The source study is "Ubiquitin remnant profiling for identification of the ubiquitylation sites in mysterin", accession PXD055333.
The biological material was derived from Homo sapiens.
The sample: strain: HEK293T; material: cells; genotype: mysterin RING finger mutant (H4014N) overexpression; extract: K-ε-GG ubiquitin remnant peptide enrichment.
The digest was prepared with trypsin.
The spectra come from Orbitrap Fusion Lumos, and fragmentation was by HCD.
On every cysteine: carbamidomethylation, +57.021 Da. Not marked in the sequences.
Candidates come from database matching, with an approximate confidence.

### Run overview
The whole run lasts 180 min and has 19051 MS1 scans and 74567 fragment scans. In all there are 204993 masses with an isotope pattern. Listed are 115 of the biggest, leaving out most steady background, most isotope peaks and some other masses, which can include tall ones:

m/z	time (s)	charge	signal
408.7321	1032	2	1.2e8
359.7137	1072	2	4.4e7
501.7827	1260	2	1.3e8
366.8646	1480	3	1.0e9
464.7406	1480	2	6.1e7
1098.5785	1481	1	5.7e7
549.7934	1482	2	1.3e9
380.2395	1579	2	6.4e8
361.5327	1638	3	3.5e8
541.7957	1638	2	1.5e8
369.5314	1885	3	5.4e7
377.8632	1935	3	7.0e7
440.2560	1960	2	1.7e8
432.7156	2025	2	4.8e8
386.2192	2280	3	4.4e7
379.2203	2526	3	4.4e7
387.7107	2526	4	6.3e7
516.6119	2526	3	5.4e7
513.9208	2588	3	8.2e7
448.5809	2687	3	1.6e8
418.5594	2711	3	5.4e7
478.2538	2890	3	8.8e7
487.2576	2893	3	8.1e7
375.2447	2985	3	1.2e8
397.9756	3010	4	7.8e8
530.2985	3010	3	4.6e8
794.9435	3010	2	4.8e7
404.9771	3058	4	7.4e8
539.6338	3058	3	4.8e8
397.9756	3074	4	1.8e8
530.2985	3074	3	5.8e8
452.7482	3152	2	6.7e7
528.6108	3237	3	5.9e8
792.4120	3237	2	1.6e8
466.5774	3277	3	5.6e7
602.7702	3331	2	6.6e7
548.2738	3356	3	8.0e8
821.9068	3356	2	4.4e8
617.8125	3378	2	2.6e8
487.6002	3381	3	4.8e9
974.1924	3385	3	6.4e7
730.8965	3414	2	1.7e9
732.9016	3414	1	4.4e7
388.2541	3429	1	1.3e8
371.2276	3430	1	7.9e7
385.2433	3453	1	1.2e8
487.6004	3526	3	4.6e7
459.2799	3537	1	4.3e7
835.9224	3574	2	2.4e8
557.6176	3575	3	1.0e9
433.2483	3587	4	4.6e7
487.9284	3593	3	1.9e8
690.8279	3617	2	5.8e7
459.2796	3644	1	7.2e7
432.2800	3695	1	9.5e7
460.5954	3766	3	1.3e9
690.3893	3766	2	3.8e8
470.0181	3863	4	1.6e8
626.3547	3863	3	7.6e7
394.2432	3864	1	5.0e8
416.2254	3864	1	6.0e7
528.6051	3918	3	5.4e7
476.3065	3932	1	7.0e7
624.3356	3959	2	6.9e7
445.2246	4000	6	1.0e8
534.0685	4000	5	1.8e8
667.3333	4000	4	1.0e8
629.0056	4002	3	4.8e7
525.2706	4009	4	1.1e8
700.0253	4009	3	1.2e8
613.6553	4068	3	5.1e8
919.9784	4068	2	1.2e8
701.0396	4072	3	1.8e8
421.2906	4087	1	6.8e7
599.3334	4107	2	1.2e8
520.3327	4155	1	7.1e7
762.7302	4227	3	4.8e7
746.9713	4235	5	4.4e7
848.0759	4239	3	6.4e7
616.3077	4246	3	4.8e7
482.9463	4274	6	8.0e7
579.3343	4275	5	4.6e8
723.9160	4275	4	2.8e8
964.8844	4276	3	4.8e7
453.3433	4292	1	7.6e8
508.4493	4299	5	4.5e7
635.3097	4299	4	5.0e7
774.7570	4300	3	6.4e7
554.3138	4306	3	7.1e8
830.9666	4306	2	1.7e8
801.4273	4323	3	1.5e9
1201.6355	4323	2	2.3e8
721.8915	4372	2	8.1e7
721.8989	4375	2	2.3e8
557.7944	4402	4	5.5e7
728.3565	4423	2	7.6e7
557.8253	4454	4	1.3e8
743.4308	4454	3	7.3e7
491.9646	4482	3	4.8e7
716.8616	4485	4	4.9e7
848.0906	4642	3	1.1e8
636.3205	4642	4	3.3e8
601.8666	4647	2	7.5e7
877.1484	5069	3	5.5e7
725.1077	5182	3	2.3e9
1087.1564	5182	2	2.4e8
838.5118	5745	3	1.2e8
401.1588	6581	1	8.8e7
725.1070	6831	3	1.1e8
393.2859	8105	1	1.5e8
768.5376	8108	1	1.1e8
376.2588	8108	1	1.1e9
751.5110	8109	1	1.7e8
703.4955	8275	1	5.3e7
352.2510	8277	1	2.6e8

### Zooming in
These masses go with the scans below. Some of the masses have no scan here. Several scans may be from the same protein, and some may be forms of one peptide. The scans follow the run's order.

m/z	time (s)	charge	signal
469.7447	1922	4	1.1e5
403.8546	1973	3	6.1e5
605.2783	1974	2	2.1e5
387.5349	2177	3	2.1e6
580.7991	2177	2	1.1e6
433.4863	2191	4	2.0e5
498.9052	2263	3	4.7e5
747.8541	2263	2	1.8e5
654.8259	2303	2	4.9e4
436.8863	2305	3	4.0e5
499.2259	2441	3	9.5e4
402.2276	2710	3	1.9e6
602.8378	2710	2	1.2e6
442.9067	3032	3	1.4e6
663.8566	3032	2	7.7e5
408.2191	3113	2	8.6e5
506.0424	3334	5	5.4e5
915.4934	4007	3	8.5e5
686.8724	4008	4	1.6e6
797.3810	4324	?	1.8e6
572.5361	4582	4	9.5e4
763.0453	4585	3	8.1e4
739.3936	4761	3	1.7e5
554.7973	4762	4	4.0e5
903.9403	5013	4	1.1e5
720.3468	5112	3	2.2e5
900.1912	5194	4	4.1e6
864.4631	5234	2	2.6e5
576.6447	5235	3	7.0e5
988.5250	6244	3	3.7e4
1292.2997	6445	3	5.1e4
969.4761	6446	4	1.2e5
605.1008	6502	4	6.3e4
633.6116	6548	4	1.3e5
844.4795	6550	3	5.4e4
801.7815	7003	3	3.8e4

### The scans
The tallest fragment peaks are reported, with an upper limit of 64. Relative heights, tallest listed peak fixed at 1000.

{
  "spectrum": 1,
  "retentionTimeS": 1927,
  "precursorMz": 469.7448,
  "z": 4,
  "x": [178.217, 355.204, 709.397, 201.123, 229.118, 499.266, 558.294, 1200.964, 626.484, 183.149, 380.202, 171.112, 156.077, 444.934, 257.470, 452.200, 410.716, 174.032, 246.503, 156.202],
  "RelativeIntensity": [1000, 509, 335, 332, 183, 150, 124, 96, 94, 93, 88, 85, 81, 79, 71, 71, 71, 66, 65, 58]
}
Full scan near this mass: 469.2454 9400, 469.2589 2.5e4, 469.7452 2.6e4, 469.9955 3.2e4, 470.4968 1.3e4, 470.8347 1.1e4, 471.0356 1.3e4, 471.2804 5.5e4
Likeliest peptide: none found

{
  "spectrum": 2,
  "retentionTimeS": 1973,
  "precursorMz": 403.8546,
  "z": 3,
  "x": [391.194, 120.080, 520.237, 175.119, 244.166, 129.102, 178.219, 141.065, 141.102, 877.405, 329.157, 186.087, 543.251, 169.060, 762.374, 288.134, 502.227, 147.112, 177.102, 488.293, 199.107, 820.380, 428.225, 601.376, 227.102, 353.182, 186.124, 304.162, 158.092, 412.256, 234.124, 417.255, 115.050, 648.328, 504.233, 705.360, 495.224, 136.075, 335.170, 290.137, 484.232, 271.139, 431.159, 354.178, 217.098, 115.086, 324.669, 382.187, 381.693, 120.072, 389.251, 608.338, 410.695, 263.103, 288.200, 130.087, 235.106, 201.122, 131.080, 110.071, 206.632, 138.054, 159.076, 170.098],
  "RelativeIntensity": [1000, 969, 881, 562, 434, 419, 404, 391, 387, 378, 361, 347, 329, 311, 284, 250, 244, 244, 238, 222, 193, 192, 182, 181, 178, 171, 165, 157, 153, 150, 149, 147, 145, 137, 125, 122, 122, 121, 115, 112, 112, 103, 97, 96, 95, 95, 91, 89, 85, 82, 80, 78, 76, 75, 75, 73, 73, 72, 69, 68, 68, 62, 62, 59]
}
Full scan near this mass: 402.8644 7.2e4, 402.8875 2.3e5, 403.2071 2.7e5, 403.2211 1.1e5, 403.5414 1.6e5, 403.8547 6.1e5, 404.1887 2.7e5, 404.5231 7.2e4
Likeliest peptide: ANFDK(gg)ESER (99%)
Ion assignments:
120.080,imm(F)
158.092,a_2
169.060,b_2-NH3
175.119,y_1
186.087,b_2
235.106,int. FD-CO
263.103,int. FD
304.162,y_2
381.693,y_5^2
391.194,y_3
431.159,b_4-NH3
502.227,y_4-H2O
520.237,y_4
762.374,y_5
877.405,y_6

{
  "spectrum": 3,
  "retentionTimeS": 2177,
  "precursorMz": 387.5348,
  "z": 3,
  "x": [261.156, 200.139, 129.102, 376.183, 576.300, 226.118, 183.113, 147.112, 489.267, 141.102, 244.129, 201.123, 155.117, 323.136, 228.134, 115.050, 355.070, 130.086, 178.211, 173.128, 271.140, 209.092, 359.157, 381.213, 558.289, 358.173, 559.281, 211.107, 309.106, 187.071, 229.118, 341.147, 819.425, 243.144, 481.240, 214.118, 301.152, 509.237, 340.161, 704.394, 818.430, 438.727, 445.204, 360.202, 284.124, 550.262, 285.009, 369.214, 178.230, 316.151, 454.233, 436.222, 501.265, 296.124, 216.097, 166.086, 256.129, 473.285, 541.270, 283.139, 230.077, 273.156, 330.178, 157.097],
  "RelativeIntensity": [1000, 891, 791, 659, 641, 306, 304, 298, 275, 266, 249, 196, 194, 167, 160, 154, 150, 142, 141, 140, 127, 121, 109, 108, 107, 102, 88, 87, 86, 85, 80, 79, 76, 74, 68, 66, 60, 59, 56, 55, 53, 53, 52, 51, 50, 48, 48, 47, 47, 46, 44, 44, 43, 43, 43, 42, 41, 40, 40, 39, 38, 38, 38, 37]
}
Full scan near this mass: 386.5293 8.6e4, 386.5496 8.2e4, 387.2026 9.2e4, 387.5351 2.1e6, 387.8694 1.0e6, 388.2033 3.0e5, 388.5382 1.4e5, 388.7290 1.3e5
Likeliest peptide: NLDK(gg)SIDNK (99%)
Ion assignments:
129.102,y_1-H2O
130.086,y_1-NH3
147.112,y_1
173.128,int. SI-CO
183.113,int. SI-H2O
200.139,a_2
201.123,int. SI
211.107,b_2-NH3
228.134,b_2
229.118,int. LD
230.077,int. DN
243.144,y_2-H2O
244.129,y_2-NH3
261.156,y_2
316.151,int. SID
330.178,int. K(gg)S
358.173,y_3-H2O
359.157,y_3-NH3
376.183,y_3
445.204,int. DK(gg)S
489.267,y_4
558.289,y_5-H2O
576.300,y_5
818.430,y_6

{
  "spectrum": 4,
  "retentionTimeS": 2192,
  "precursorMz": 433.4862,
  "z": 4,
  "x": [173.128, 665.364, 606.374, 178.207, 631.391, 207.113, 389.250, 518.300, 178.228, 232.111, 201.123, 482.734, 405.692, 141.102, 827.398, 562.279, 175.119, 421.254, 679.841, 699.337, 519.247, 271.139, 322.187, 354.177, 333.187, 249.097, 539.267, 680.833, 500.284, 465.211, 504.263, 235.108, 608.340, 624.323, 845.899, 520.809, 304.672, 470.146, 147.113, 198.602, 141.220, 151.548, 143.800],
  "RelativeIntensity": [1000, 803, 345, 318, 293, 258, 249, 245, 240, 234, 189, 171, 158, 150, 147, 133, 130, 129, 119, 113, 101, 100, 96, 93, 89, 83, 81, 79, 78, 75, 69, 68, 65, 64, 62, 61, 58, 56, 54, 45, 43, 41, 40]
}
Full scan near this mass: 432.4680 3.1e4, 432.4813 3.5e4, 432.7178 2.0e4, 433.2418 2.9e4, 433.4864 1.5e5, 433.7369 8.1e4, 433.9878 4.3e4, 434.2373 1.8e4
Likeliest peptide: IK(gg)QGLIHQHCQVR (99%)
Ion assignments:
175.119,y_1
405.692,y_6-NH3^2
482.734,y_7^2
539.267,y_8^2
562.279,y_4
624.323,y_10^2
679.841,y_11-NH3^2
699.337,y_5
827.398,y_6

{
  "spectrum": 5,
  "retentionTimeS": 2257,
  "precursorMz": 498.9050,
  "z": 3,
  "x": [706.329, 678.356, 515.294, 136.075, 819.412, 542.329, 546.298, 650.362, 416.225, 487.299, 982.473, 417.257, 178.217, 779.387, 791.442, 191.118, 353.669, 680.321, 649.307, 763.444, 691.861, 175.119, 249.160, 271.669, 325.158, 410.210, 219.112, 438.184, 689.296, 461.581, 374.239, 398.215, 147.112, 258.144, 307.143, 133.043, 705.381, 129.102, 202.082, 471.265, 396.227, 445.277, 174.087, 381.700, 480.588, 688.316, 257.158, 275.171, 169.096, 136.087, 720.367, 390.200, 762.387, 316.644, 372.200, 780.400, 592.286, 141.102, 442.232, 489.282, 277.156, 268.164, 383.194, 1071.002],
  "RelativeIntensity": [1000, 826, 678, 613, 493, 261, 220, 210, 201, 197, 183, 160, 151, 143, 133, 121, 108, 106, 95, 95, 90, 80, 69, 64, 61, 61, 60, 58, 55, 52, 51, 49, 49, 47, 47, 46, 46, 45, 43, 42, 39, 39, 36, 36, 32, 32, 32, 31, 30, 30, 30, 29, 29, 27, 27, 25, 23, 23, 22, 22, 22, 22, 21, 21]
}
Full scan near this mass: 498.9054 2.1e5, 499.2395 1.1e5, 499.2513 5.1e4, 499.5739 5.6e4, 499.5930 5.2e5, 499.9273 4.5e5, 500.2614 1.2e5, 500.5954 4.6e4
Likeliest peptide: NSAK(gg)DCYPAVQK (99%)
Ion assignments:
129.102,y_1-H2O
133.043,imm(C(cam))
136.075,imm(Y)
147.112,y_1
174.087,a_2
202.082,b_2
257.158,y_2-H2O
258.144,y_2-NH3
271.669,y_5^2
275.171,y_2
374.239,y_3
445.277,y_4
542.329,y_5

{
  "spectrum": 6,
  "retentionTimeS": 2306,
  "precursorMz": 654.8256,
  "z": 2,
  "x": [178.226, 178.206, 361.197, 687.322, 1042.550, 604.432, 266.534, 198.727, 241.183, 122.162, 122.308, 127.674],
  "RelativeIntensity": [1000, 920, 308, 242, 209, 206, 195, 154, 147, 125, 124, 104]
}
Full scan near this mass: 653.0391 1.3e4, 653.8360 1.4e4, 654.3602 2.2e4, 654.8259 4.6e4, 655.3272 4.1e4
Likeliest peptide: EHIK(gg)NPDWR (90%)
Ion assignments:
361.197,y_2
687.322,y_5
1042.550,y_7

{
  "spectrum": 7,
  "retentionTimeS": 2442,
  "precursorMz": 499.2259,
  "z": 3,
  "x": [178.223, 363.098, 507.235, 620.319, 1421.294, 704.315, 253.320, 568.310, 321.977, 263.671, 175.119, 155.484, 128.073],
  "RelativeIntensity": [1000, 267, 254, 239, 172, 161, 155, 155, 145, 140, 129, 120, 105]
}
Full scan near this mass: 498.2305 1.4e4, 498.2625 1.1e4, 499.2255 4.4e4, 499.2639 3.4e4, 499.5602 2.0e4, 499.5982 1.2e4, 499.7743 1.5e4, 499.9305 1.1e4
Likeliest peptide: CSDPSSK(gg)LCATR (90%)
Ion assignments:
175.119,y_1
363.098,b_3
507.235,y_4
620.319,y_5

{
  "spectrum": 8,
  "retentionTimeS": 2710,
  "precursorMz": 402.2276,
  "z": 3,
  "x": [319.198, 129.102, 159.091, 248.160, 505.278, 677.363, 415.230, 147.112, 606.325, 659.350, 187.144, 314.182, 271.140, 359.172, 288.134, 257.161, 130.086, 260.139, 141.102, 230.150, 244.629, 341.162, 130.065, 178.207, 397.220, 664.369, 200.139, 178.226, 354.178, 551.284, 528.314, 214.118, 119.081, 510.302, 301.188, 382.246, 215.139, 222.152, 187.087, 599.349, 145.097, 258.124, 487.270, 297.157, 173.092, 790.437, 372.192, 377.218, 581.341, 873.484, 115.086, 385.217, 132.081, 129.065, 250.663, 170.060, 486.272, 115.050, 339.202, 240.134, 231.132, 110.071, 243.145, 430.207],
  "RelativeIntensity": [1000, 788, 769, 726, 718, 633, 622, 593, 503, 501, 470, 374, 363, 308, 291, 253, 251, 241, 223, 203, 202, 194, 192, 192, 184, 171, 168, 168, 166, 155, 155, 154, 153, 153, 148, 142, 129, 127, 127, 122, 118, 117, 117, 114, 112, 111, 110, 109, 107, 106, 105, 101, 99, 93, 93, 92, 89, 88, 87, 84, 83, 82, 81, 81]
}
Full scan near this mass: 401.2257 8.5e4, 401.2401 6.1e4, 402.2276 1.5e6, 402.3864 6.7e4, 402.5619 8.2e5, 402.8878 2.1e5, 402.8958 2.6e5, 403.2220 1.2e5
Likeliest peptide: AK(gg)TLATWATK (99%)
Ion assignments:
129.102,y_1-H2O
130.086,y_1-NH3
145.097,int. AT-CO
147.112,y_1
159.091,imm(W)
173.092,int. AT
187.144,int. TL-CO
215.139,int. TL
230.150,y_2-H2O
231.132,y_2-NH3
244.629,y_4-NH3^2
248.160,y_2
258.124,int. WA
260.139,int. TW-CO
288.134,int. TW
297.157,b_2-NH3
301.188,y_3-H2O
314.182,b_2
319.198,y_3
341.162,int. ATW-H2O
359.172,int. ATW
397.220,b_3-H2O
415.230,b_3
430.207,int. ATWA
487.270,y_4-H2O
505.278,y_4
510.302,b_4-H2O
528.314,b_4
581.341,b_5-H2O
599.349,b_5
606.325,y_5
659.350,y_6-H2O
677.363,y_6
873.484,y_8-H2O

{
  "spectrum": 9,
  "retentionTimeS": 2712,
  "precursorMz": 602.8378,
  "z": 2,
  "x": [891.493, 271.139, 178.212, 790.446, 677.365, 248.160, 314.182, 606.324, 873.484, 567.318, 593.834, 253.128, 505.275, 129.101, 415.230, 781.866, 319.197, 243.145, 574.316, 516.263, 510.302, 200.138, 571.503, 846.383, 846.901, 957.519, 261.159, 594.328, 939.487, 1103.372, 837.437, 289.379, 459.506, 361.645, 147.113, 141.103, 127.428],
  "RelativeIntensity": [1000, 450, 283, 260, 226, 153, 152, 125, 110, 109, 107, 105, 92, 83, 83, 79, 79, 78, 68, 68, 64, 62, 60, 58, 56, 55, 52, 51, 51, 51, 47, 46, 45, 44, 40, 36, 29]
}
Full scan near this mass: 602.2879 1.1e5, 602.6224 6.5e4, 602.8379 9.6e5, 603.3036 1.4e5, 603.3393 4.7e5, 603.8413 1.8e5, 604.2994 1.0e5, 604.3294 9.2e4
The same neutral mass as scan 8, at another charge and at about the same time. Shared peaks include scan 8's b_2, b_3, y_1, y_2, y_3, y_4, y_5 and y_6.
Likeliest peptide: AK(gg)TLATWATK (99%)
Ion assignments:
129.101,y_1-H2O
147.113,y_1
248.160,y_2
314.182,b_2
319.197,y_3
415.230,b_3
505.275,y_4
510.302,b_4-H2O
567.318,y_9^2
593.834,prec-H2O^2
594.328,prec-NH3^2
606.324,y_5
677.365,y_6
790.446,y_7
873.484,y_8-H2O
891.493,y_8
957.519,b_8

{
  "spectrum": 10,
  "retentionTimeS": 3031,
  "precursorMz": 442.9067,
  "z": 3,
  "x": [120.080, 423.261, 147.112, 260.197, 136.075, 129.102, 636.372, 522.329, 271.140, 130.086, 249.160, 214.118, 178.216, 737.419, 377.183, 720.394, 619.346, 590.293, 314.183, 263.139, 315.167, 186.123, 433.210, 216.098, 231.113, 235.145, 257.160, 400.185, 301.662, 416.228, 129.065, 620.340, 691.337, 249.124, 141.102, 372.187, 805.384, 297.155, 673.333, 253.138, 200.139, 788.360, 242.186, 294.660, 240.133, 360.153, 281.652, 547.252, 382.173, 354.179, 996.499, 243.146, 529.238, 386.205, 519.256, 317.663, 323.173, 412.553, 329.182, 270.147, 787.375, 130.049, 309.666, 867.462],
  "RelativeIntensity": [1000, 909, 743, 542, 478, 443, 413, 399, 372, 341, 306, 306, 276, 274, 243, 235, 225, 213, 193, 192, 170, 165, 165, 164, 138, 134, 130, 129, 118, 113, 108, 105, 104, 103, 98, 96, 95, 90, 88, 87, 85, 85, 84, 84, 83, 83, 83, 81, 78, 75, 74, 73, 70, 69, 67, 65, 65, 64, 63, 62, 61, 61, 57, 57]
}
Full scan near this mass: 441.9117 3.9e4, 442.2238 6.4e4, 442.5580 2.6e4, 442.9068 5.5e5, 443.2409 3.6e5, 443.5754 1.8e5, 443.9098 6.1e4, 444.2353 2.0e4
Likeliest peptide: AK(gg)EFTNVYIK (99%)
Ion assignments:
120.080,imm(F)
129.102,y_1-H2O
130.086,y_1-NH3
136.075,imm(Y)
147.112,y_1
186.123,int. NV-CO
214.118,int. NV
216.098,int. TN
231.113,int. FT-H2O
235.145,int. VY-CO
242.186,y_2-H2O
249.124,int. FT
260.197,y_2
263.139,int. VY
297.155,b_2-NH3
314.183,b_2
315.167,int. TNV
354.179,int. K(gg)E-H2O
372.187,int. K(gg)E
377.183,int. NVY
423.261,y_3
519.256,int. K(gg)EF
522.329,y_4
590.293,b_4
619.346,y_5-NH3
636.372,y_5
673.333,b_5-H2O
691.337,b_5
720.394,y_6-NH3
737.419,y_6
787.375,b_6-H2O
788.360,b_6-NH3
805.384,b_6
867.462,y_7-NH3
996.499,y_8-NH3

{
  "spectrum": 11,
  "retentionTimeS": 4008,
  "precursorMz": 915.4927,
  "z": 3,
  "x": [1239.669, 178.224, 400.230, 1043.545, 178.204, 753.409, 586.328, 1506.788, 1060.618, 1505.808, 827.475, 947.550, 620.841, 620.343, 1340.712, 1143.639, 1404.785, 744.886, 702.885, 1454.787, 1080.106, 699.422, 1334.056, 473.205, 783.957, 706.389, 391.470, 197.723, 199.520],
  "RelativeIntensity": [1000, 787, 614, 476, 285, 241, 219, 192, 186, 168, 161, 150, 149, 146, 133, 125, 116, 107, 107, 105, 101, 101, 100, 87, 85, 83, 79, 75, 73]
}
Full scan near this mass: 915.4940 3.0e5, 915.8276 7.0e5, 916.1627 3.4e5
Likeliest peptide: AK(gg)AAIHQILTENTPVSEQLSVPQR (90%)
Ion assignments:
400.230,y_3
586.328,y_5
620.343,y_11^2
620.841,y_11^2 isotope
699.422,y_6
702.885,b_12^2
706.389,b_6
744.886,b_13-NH3^2
753.409,b_13^2
827.475,y_7
947.550,b_8
1043.545,y_9
1060.618,b_9
1239.669,y_11
1340.712,y_12
1404.785,b_12
1454.787,y_13
1505.808,b_13

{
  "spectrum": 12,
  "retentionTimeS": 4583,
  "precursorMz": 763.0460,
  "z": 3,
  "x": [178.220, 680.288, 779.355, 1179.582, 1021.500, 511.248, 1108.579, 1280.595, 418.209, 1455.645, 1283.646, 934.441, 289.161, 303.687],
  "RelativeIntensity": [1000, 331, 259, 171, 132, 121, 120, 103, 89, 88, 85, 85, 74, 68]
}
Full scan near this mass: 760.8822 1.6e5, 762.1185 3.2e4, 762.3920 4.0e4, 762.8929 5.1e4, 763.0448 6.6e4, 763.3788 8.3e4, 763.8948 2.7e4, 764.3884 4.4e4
Likeliest peptide: KEFSPFGTITSAK(gg)VMMEGGR (90%)
Ion assignments:
289.161,y_3
418.209,y_4
511.248,y_8^2
680.288,y_6
779.355,y_7
1021.500,y_8
1108.579,b_10
1179.582,y_10
1280.595,y_11

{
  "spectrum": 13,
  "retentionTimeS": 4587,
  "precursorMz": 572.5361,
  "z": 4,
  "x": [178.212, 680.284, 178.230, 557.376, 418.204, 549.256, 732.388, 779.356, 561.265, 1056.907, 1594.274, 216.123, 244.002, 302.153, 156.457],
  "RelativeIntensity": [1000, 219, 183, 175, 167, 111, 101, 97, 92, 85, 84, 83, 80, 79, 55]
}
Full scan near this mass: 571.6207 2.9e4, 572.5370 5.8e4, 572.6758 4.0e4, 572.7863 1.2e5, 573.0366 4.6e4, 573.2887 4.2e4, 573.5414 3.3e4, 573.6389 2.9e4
Likeliest peptide: K(gg)EFSPFGTITSAKVMMEGGR (35%); else KEFSPFGTITSAK(gg)VMMEGGR (25%)
Too few site-determining ions to place the modification firmly.
Ion assignments for the leading candidate:
418.204,y_4
680.284,y_6
779.356,y_7

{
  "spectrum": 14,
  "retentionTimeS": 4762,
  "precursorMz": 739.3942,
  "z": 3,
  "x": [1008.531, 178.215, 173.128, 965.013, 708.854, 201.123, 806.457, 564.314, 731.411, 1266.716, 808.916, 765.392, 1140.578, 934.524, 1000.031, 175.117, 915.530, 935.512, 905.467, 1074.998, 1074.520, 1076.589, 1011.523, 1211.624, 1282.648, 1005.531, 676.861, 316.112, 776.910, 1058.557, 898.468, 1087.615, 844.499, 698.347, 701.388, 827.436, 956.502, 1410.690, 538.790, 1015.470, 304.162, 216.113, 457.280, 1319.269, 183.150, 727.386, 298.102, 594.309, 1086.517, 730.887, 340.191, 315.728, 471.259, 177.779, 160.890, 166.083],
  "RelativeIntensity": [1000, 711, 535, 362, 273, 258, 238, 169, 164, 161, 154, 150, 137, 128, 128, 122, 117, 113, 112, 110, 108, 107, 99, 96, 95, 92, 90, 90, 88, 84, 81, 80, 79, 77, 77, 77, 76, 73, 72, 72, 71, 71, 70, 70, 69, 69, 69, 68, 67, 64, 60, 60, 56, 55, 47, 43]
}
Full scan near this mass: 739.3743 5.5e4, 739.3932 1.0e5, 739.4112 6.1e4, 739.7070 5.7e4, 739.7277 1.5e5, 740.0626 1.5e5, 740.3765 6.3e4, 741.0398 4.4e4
Likeliest peptide: TVSPDRLELEAAQK(gg)FLER (99%)
Ion assignments:
173.128,a_2
175.117,y_1
201.123,b_2
304.162,y_2
538.790,y_8^2
564.314,y_4
594.309,y_9-H2O^2
806.457,y_5
898.468,b_8
934.524,y_6
956.502,y_15-NH3^2
965.013,y_15^2
1000.031,y_16-NH3^2
1005.531,y_7
1008.531,y_16^2
1058.557,y_8-H2O
1076.589,y_8
1140.578,b_10
1211.624,b_11
1282.648,b_12

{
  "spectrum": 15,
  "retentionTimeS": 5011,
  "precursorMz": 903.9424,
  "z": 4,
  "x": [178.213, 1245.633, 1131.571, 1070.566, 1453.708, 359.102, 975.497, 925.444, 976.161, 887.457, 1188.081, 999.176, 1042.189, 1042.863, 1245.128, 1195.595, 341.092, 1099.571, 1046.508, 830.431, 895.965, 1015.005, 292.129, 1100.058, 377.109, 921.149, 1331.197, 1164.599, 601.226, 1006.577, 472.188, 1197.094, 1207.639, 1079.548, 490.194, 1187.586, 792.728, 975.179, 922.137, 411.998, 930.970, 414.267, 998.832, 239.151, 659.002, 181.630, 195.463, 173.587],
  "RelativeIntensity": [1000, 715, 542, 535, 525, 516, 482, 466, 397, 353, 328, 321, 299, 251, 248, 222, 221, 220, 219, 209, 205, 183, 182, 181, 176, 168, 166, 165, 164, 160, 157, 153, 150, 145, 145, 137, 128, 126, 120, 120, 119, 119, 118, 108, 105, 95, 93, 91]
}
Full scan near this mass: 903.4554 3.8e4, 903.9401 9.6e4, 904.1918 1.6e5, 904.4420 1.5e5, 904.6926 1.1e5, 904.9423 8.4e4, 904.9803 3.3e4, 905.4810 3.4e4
Likeliest peptide: ESCLEAYTGIVQGLK(gg)GDQENVHPDVM(ox)LVQPR (90%)
Ion assignments:
359.102,b_3-H2O
377.109,b_3
472.188,b_4-H2O
490.194,b_4
601.226,b_5-H2O
830.431,y_21^3
925.444,y_16^2
975.179,y_25^3
998.832,y_26^3
1046.508,y_17^2
1070.566,y_9
1079.548,y_28^3
1099.571,y_19-CH4SO^2
1131.571,y_19^2
1195.595,y_20^2
1207.639,y_10
1245.128,y_21^2
1245.633,y_21^2 isotope
1453.708,y_25-NH3^2

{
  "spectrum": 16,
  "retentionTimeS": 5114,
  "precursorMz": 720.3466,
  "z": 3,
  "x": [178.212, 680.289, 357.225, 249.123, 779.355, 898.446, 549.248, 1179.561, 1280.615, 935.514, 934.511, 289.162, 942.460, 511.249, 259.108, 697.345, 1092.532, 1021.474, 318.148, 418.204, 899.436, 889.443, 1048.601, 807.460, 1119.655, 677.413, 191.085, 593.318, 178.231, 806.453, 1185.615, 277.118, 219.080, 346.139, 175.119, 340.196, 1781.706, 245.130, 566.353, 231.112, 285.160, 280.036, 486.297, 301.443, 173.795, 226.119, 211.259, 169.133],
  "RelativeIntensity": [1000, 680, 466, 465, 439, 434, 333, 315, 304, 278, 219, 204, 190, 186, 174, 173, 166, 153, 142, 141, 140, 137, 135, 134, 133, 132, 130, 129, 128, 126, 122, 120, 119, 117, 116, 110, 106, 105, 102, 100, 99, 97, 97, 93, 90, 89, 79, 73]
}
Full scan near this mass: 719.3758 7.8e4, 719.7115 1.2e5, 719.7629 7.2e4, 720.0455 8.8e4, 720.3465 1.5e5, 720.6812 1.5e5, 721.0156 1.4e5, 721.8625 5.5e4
Against scan 12, this peptide measures about 128.10 Da lighter. The peaks in common include scan 12's y_3, y_4, y_6, y_7, y_8^2, y_10 and y_11.
Likeliest peptide: EFSPFGTITSAK(gg)VMMEGGR (99%)
Ion assignments:
175.119,y_1
245.130,int. PF
249.123,a_2
259.108,b_2-H2O
277.118,b_2
289.162,y_3
346.139,b_3-H2O
418.204,y_4
511.249,y_8^2
549.248,y_5
680.289,y_6
697.345,y_12^2
779.355,y_7
889.443,y_16-H2O^2
898.446,y_16^2
1092.532,y_9
1179.561,y_10
1280.615,y_11

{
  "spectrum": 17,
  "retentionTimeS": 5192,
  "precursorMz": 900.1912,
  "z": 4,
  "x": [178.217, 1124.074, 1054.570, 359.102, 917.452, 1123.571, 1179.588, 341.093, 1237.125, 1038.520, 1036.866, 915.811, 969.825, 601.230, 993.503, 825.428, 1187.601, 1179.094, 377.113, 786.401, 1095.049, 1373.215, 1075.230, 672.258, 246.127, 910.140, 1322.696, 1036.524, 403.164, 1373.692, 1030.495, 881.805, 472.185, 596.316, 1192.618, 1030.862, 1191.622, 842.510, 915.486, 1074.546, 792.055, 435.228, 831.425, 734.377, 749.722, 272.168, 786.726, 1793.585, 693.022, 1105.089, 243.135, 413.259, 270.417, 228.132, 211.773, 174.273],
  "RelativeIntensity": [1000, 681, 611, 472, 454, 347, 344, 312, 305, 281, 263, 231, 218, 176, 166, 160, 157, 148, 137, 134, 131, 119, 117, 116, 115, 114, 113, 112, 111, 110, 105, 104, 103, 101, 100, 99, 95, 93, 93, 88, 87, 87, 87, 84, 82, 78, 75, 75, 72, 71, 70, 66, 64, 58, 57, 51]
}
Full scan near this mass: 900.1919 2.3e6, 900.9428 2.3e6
Likeliest peptide: ESCLEAYTGIVQGLK(gg)GDQENVHPDVMLVQPR selected as M+1 (99%)
Ion assignments:
228.132,int. VQ
243.135,int. LE
272.168,y_2
359.102,b_3-H2O
377.113,b_3
403.164,int. CLE
472.185,b_4-H2O
596.316,y_10^2
601.230,b_5-H2O
672.258,b_6-H2O
792.055,y_20^3
831.425,y_14^2
881.805,y_23^3
915.486,y_24^3
917.452,y_16^2
969.825,y_25^3
993.503,y_26^3
1036.524,y_27^3
1036.866,y_27^3 isotope
1038.520,y_17^2
1054.570,y_9
1095.049,y_18^2
1123.571,y_19^2
1124.074,y_19^2 isotope
1179.094,y_20-NH3^2
1179.588,y_20-NH3^2 isotope
1187.601,y_20^2
1191.622,y_10
1192.618,y_10 isotope
1237.125,y_21^2

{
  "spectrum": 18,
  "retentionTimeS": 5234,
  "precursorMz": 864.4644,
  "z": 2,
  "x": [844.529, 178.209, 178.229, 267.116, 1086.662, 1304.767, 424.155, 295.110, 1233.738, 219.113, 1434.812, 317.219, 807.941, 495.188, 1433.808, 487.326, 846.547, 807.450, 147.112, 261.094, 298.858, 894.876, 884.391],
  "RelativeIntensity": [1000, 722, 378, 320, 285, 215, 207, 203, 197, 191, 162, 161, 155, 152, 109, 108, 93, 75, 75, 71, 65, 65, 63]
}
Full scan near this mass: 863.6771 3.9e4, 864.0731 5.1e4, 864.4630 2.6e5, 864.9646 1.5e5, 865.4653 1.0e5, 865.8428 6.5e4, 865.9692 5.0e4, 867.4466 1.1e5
Likeliest peptide: YMEAFK(gg)PFLGIGLK (99%)
Ion assignments:
147.112,y_1
219.113,int. AF
267.116,a_2
295.110,b_2
317.219,y_3
424.155,b_3
487.326,y_5
495.188,b_4
844.529,y_8
884.391,b_6
1086.662,y_9
1233.738,y_10
1304.767,y_11
1433.808,y_12
1434.812,y_12 isotope

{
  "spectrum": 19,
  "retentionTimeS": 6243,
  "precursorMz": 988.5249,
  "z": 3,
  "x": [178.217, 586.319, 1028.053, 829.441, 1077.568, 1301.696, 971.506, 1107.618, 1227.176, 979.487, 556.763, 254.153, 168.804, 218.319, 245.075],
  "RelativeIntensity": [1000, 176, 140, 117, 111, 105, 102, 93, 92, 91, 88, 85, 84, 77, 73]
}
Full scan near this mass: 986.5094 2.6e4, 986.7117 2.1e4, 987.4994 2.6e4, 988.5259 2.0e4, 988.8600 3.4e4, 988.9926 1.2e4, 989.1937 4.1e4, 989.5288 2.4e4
Likeliest peptide: YTVFGK(gg)VIDGLETLDELEKLPVNEK (60%)
Ion assignments:
586.319,y_5
971.506,y_17^2
1028.053,y_18^2
1077.568,y_19^2
1227.176,y_21^2

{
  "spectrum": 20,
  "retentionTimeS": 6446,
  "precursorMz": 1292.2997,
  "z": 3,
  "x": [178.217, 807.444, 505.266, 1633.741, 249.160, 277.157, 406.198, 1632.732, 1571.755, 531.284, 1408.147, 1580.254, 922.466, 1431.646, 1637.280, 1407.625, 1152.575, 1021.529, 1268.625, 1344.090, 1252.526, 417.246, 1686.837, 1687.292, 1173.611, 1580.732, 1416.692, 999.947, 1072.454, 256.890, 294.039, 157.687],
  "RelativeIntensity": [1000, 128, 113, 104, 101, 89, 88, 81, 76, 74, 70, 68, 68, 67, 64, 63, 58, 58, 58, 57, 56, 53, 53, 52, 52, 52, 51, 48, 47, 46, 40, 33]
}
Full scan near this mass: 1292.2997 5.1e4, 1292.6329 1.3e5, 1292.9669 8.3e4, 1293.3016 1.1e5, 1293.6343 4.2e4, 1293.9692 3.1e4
Likeliest peptide: YLEVVLNTLQQASQAQVDK(gg)SDYDMVDYLNELR (90%)
Ion assignments:
249.160,a_2
277.157,b_2
406.198,b_3
417.246,y_3
505.266,b_4
531.284,y_4
807.444,y_6
922.466,y_7
1021.529,y_8
1152.575,y_9
1632.732,y_13
1633.741,y_13 isotope

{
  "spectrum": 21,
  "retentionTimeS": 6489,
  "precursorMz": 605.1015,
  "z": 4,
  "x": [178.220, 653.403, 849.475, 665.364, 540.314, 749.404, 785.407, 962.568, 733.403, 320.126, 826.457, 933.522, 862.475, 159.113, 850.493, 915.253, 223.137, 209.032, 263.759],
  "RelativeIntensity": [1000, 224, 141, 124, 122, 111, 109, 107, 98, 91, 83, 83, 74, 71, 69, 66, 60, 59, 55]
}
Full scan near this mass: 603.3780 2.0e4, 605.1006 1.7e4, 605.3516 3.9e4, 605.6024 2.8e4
Likeliest peptide: SVKPQILSVFGDIALAIGGEFKK (90%)
Ion assignments:
159.113,a_2
320.126,int. FGD
540.314,b_5
653.403,b_6
665.364,y_6
733.403,y_14^2
826.457,y_16^2
849.475,y_8
962.568,y_9

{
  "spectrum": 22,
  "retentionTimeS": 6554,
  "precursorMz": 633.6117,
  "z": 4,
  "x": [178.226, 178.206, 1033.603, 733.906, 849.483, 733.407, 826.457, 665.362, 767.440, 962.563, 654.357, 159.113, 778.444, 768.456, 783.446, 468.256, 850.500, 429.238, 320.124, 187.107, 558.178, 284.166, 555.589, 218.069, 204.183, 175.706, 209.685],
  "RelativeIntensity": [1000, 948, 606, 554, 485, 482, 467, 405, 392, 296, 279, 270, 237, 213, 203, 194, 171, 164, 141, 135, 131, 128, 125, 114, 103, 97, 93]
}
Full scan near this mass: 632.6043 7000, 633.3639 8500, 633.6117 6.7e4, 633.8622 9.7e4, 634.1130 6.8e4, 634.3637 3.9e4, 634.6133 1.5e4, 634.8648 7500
Relative to scan 21, the neutral mass is about 114.04 Da heavier. Recurring here: scan 21's y_6, y_8, y_9, y_14^2 and y_16^2. Moved by the same mass: scan 21's b_5 to 654.357, b_6 to 767.440.
Likeliest peptide: SVK(gg)PQILSVFGDIALAIGGEFKK (99%)
Ion assignments:
159.113,a_2
187.107,b_2
320.124,int. FGD
468.256,int. K(gg)PQ
654.357,b_5
665.362,y_6
733.407,y_14^2
733.906,y_14^2 isotope
767.440,b_6
778.444,y_7
826.457,y_16^2
849.483,y_8
962.563,y_9
1033.603,y_10

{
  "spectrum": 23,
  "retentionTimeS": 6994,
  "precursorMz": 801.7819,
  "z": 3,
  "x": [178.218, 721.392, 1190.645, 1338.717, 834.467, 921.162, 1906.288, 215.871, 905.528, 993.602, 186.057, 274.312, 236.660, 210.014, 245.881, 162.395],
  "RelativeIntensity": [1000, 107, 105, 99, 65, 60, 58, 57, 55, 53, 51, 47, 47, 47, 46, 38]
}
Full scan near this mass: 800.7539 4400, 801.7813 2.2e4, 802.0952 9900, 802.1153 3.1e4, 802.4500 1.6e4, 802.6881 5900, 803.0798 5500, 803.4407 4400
Likeliest peptide: SVK(gg)PQILSVFGDIALAIGGEFK (60%)
Ion assignments:
721.392,y_7
834.467,y_8
1190.645,y_12

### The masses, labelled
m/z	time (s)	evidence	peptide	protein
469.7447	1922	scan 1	unknown	-
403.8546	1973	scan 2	ANFDK(gg)ESER	KPNB1
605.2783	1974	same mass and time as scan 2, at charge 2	ANFDK(gg)ESER	KPNB1
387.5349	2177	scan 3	NLDK(gg)SIDNK	PABPC1 (or a close relative)
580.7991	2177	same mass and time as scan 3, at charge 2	NLDK(gg)SIDNK	PABPC1 (or a close relative)
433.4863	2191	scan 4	IK(gg)QGLIHQHCQVR	THADA
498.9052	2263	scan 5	NSAK(gg)DCYPAVQK	KPNB1
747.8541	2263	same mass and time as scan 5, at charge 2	NSAK(gg)DCYPAVQK	KPNB1
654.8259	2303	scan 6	EHIK(gg)NPDWR	KPNB1
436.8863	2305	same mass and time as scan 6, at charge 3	EHIK(gg)NPDWR	KPNB1
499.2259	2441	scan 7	CSDPSSK(gg)LCATR	THADA
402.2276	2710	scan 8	AK(gg)TLATWATK	KPNB1
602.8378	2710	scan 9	AK(gg)TLATWATK	KPNB1
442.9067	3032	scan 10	AK(gg)EFTNVYIK	PABPC1 (or a close relative)
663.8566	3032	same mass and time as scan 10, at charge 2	AK(gg)EFTNVYIK	PABPC1 (or a close relative)
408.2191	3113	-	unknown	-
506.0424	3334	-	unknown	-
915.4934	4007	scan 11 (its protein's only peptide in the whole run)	AK(gg)AAIHQILTENTPVSEQLSVPQR	TDRKH (rests on one peptide)
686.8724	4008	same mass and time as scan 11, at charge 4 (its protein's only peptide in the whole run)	AK(gg)AAIHQILTENTPVSEQLSVPQR	TDRKH (rests on one peptide)
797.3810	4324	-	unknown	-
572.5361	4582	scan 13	K(gg)EFSPFGTITSAKVMMEGGR (only a guess)	PABPC1, if the peptide is right
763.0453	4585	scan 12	KEFSPFGTITSAK(gg)VMMEGGR	PABPC1
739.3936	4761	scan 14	TVSPDRLELEAAQK(gg)FLER	KPNB1
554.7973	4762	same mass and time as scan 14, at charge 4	TVSPDRLELEAAQK(gg)FLER	KPNB1
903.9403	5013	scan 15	ESCLEAYTGIVQGLK(gg)GDQENVHPDVM(ox)LVQPR	KPNB1
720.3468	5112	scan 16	EFSPFGTITSAK(gg)VMMEGGR	PABPC1
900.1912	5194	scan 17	ESCLEAYTGIVQGLK(gg)GDQENVHPDVMLVQPR selected as M+1	KPNB1
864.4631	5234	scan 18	YMEAFK(gg)PFLGIGLK	KPNB1
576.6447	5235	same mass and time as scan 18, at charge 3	YMEAFK(gg)PFLGIGLK	KPNB1
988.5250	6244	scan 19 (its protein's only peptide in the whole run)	YTVFGK(gg)VIDGLETLDELEKLPVNEK (uncertain)	PPIL3, if the peptide is right (rests on one peptide)
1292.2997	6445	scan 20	YLEVVLNTLQQASQAQVDK(gg)SDYDMVDYLNELR	KPNB1
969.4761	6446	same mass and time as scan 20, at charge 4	YLEVVLNTLQQASQAQVDK(gg)SDYDMVDYLNELR	KPNB1
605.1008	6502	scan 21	SVKPQILSVFGDIALAIGGEFKK	KPNB1
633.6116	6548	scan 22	SVK(gg)PQILSVFGDIALAIGGEFKK	KPNB1
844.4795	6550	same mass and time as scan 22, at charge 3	SVK(gg)PQILSVFGDIALAIGGEFKK	KPNB1
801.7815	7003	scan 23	SVK(gg)PQILSVFGDIALAIGGEFK (uncertain)	KPNB1, if the peptide is right

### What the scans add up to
- Scans 2, 5, 6, 8, 9, 14, 15, 17, 18, 20, 21 and 22: 9 peptides of Importin subunit beta-1 (KPNB1, Q14974). These scans cover residues 10-27, 207-215, 373-381, 538-549, 646-659, 708-793 and 858-867 of its 876 residues. Scan 23 may belong here too.
- Scans 3, 10, 12 and 16: 4 peptides of Polyadenylate-binding protein 1 (PABPC1, P11940). These scans cover residues 105-113, 187-196 and 312-331 of its 636 residues. 2 of the peptides could also come from a close relative. Scan 13 may belong here too.
- Scans 4 and 7: 2 peptides of tRNA (32-2'-O)-methyltransferase regulator THADA (THADA, Q6YHU6). These scans cover residues 626-638 and 1148-1159 of its 1953 residues.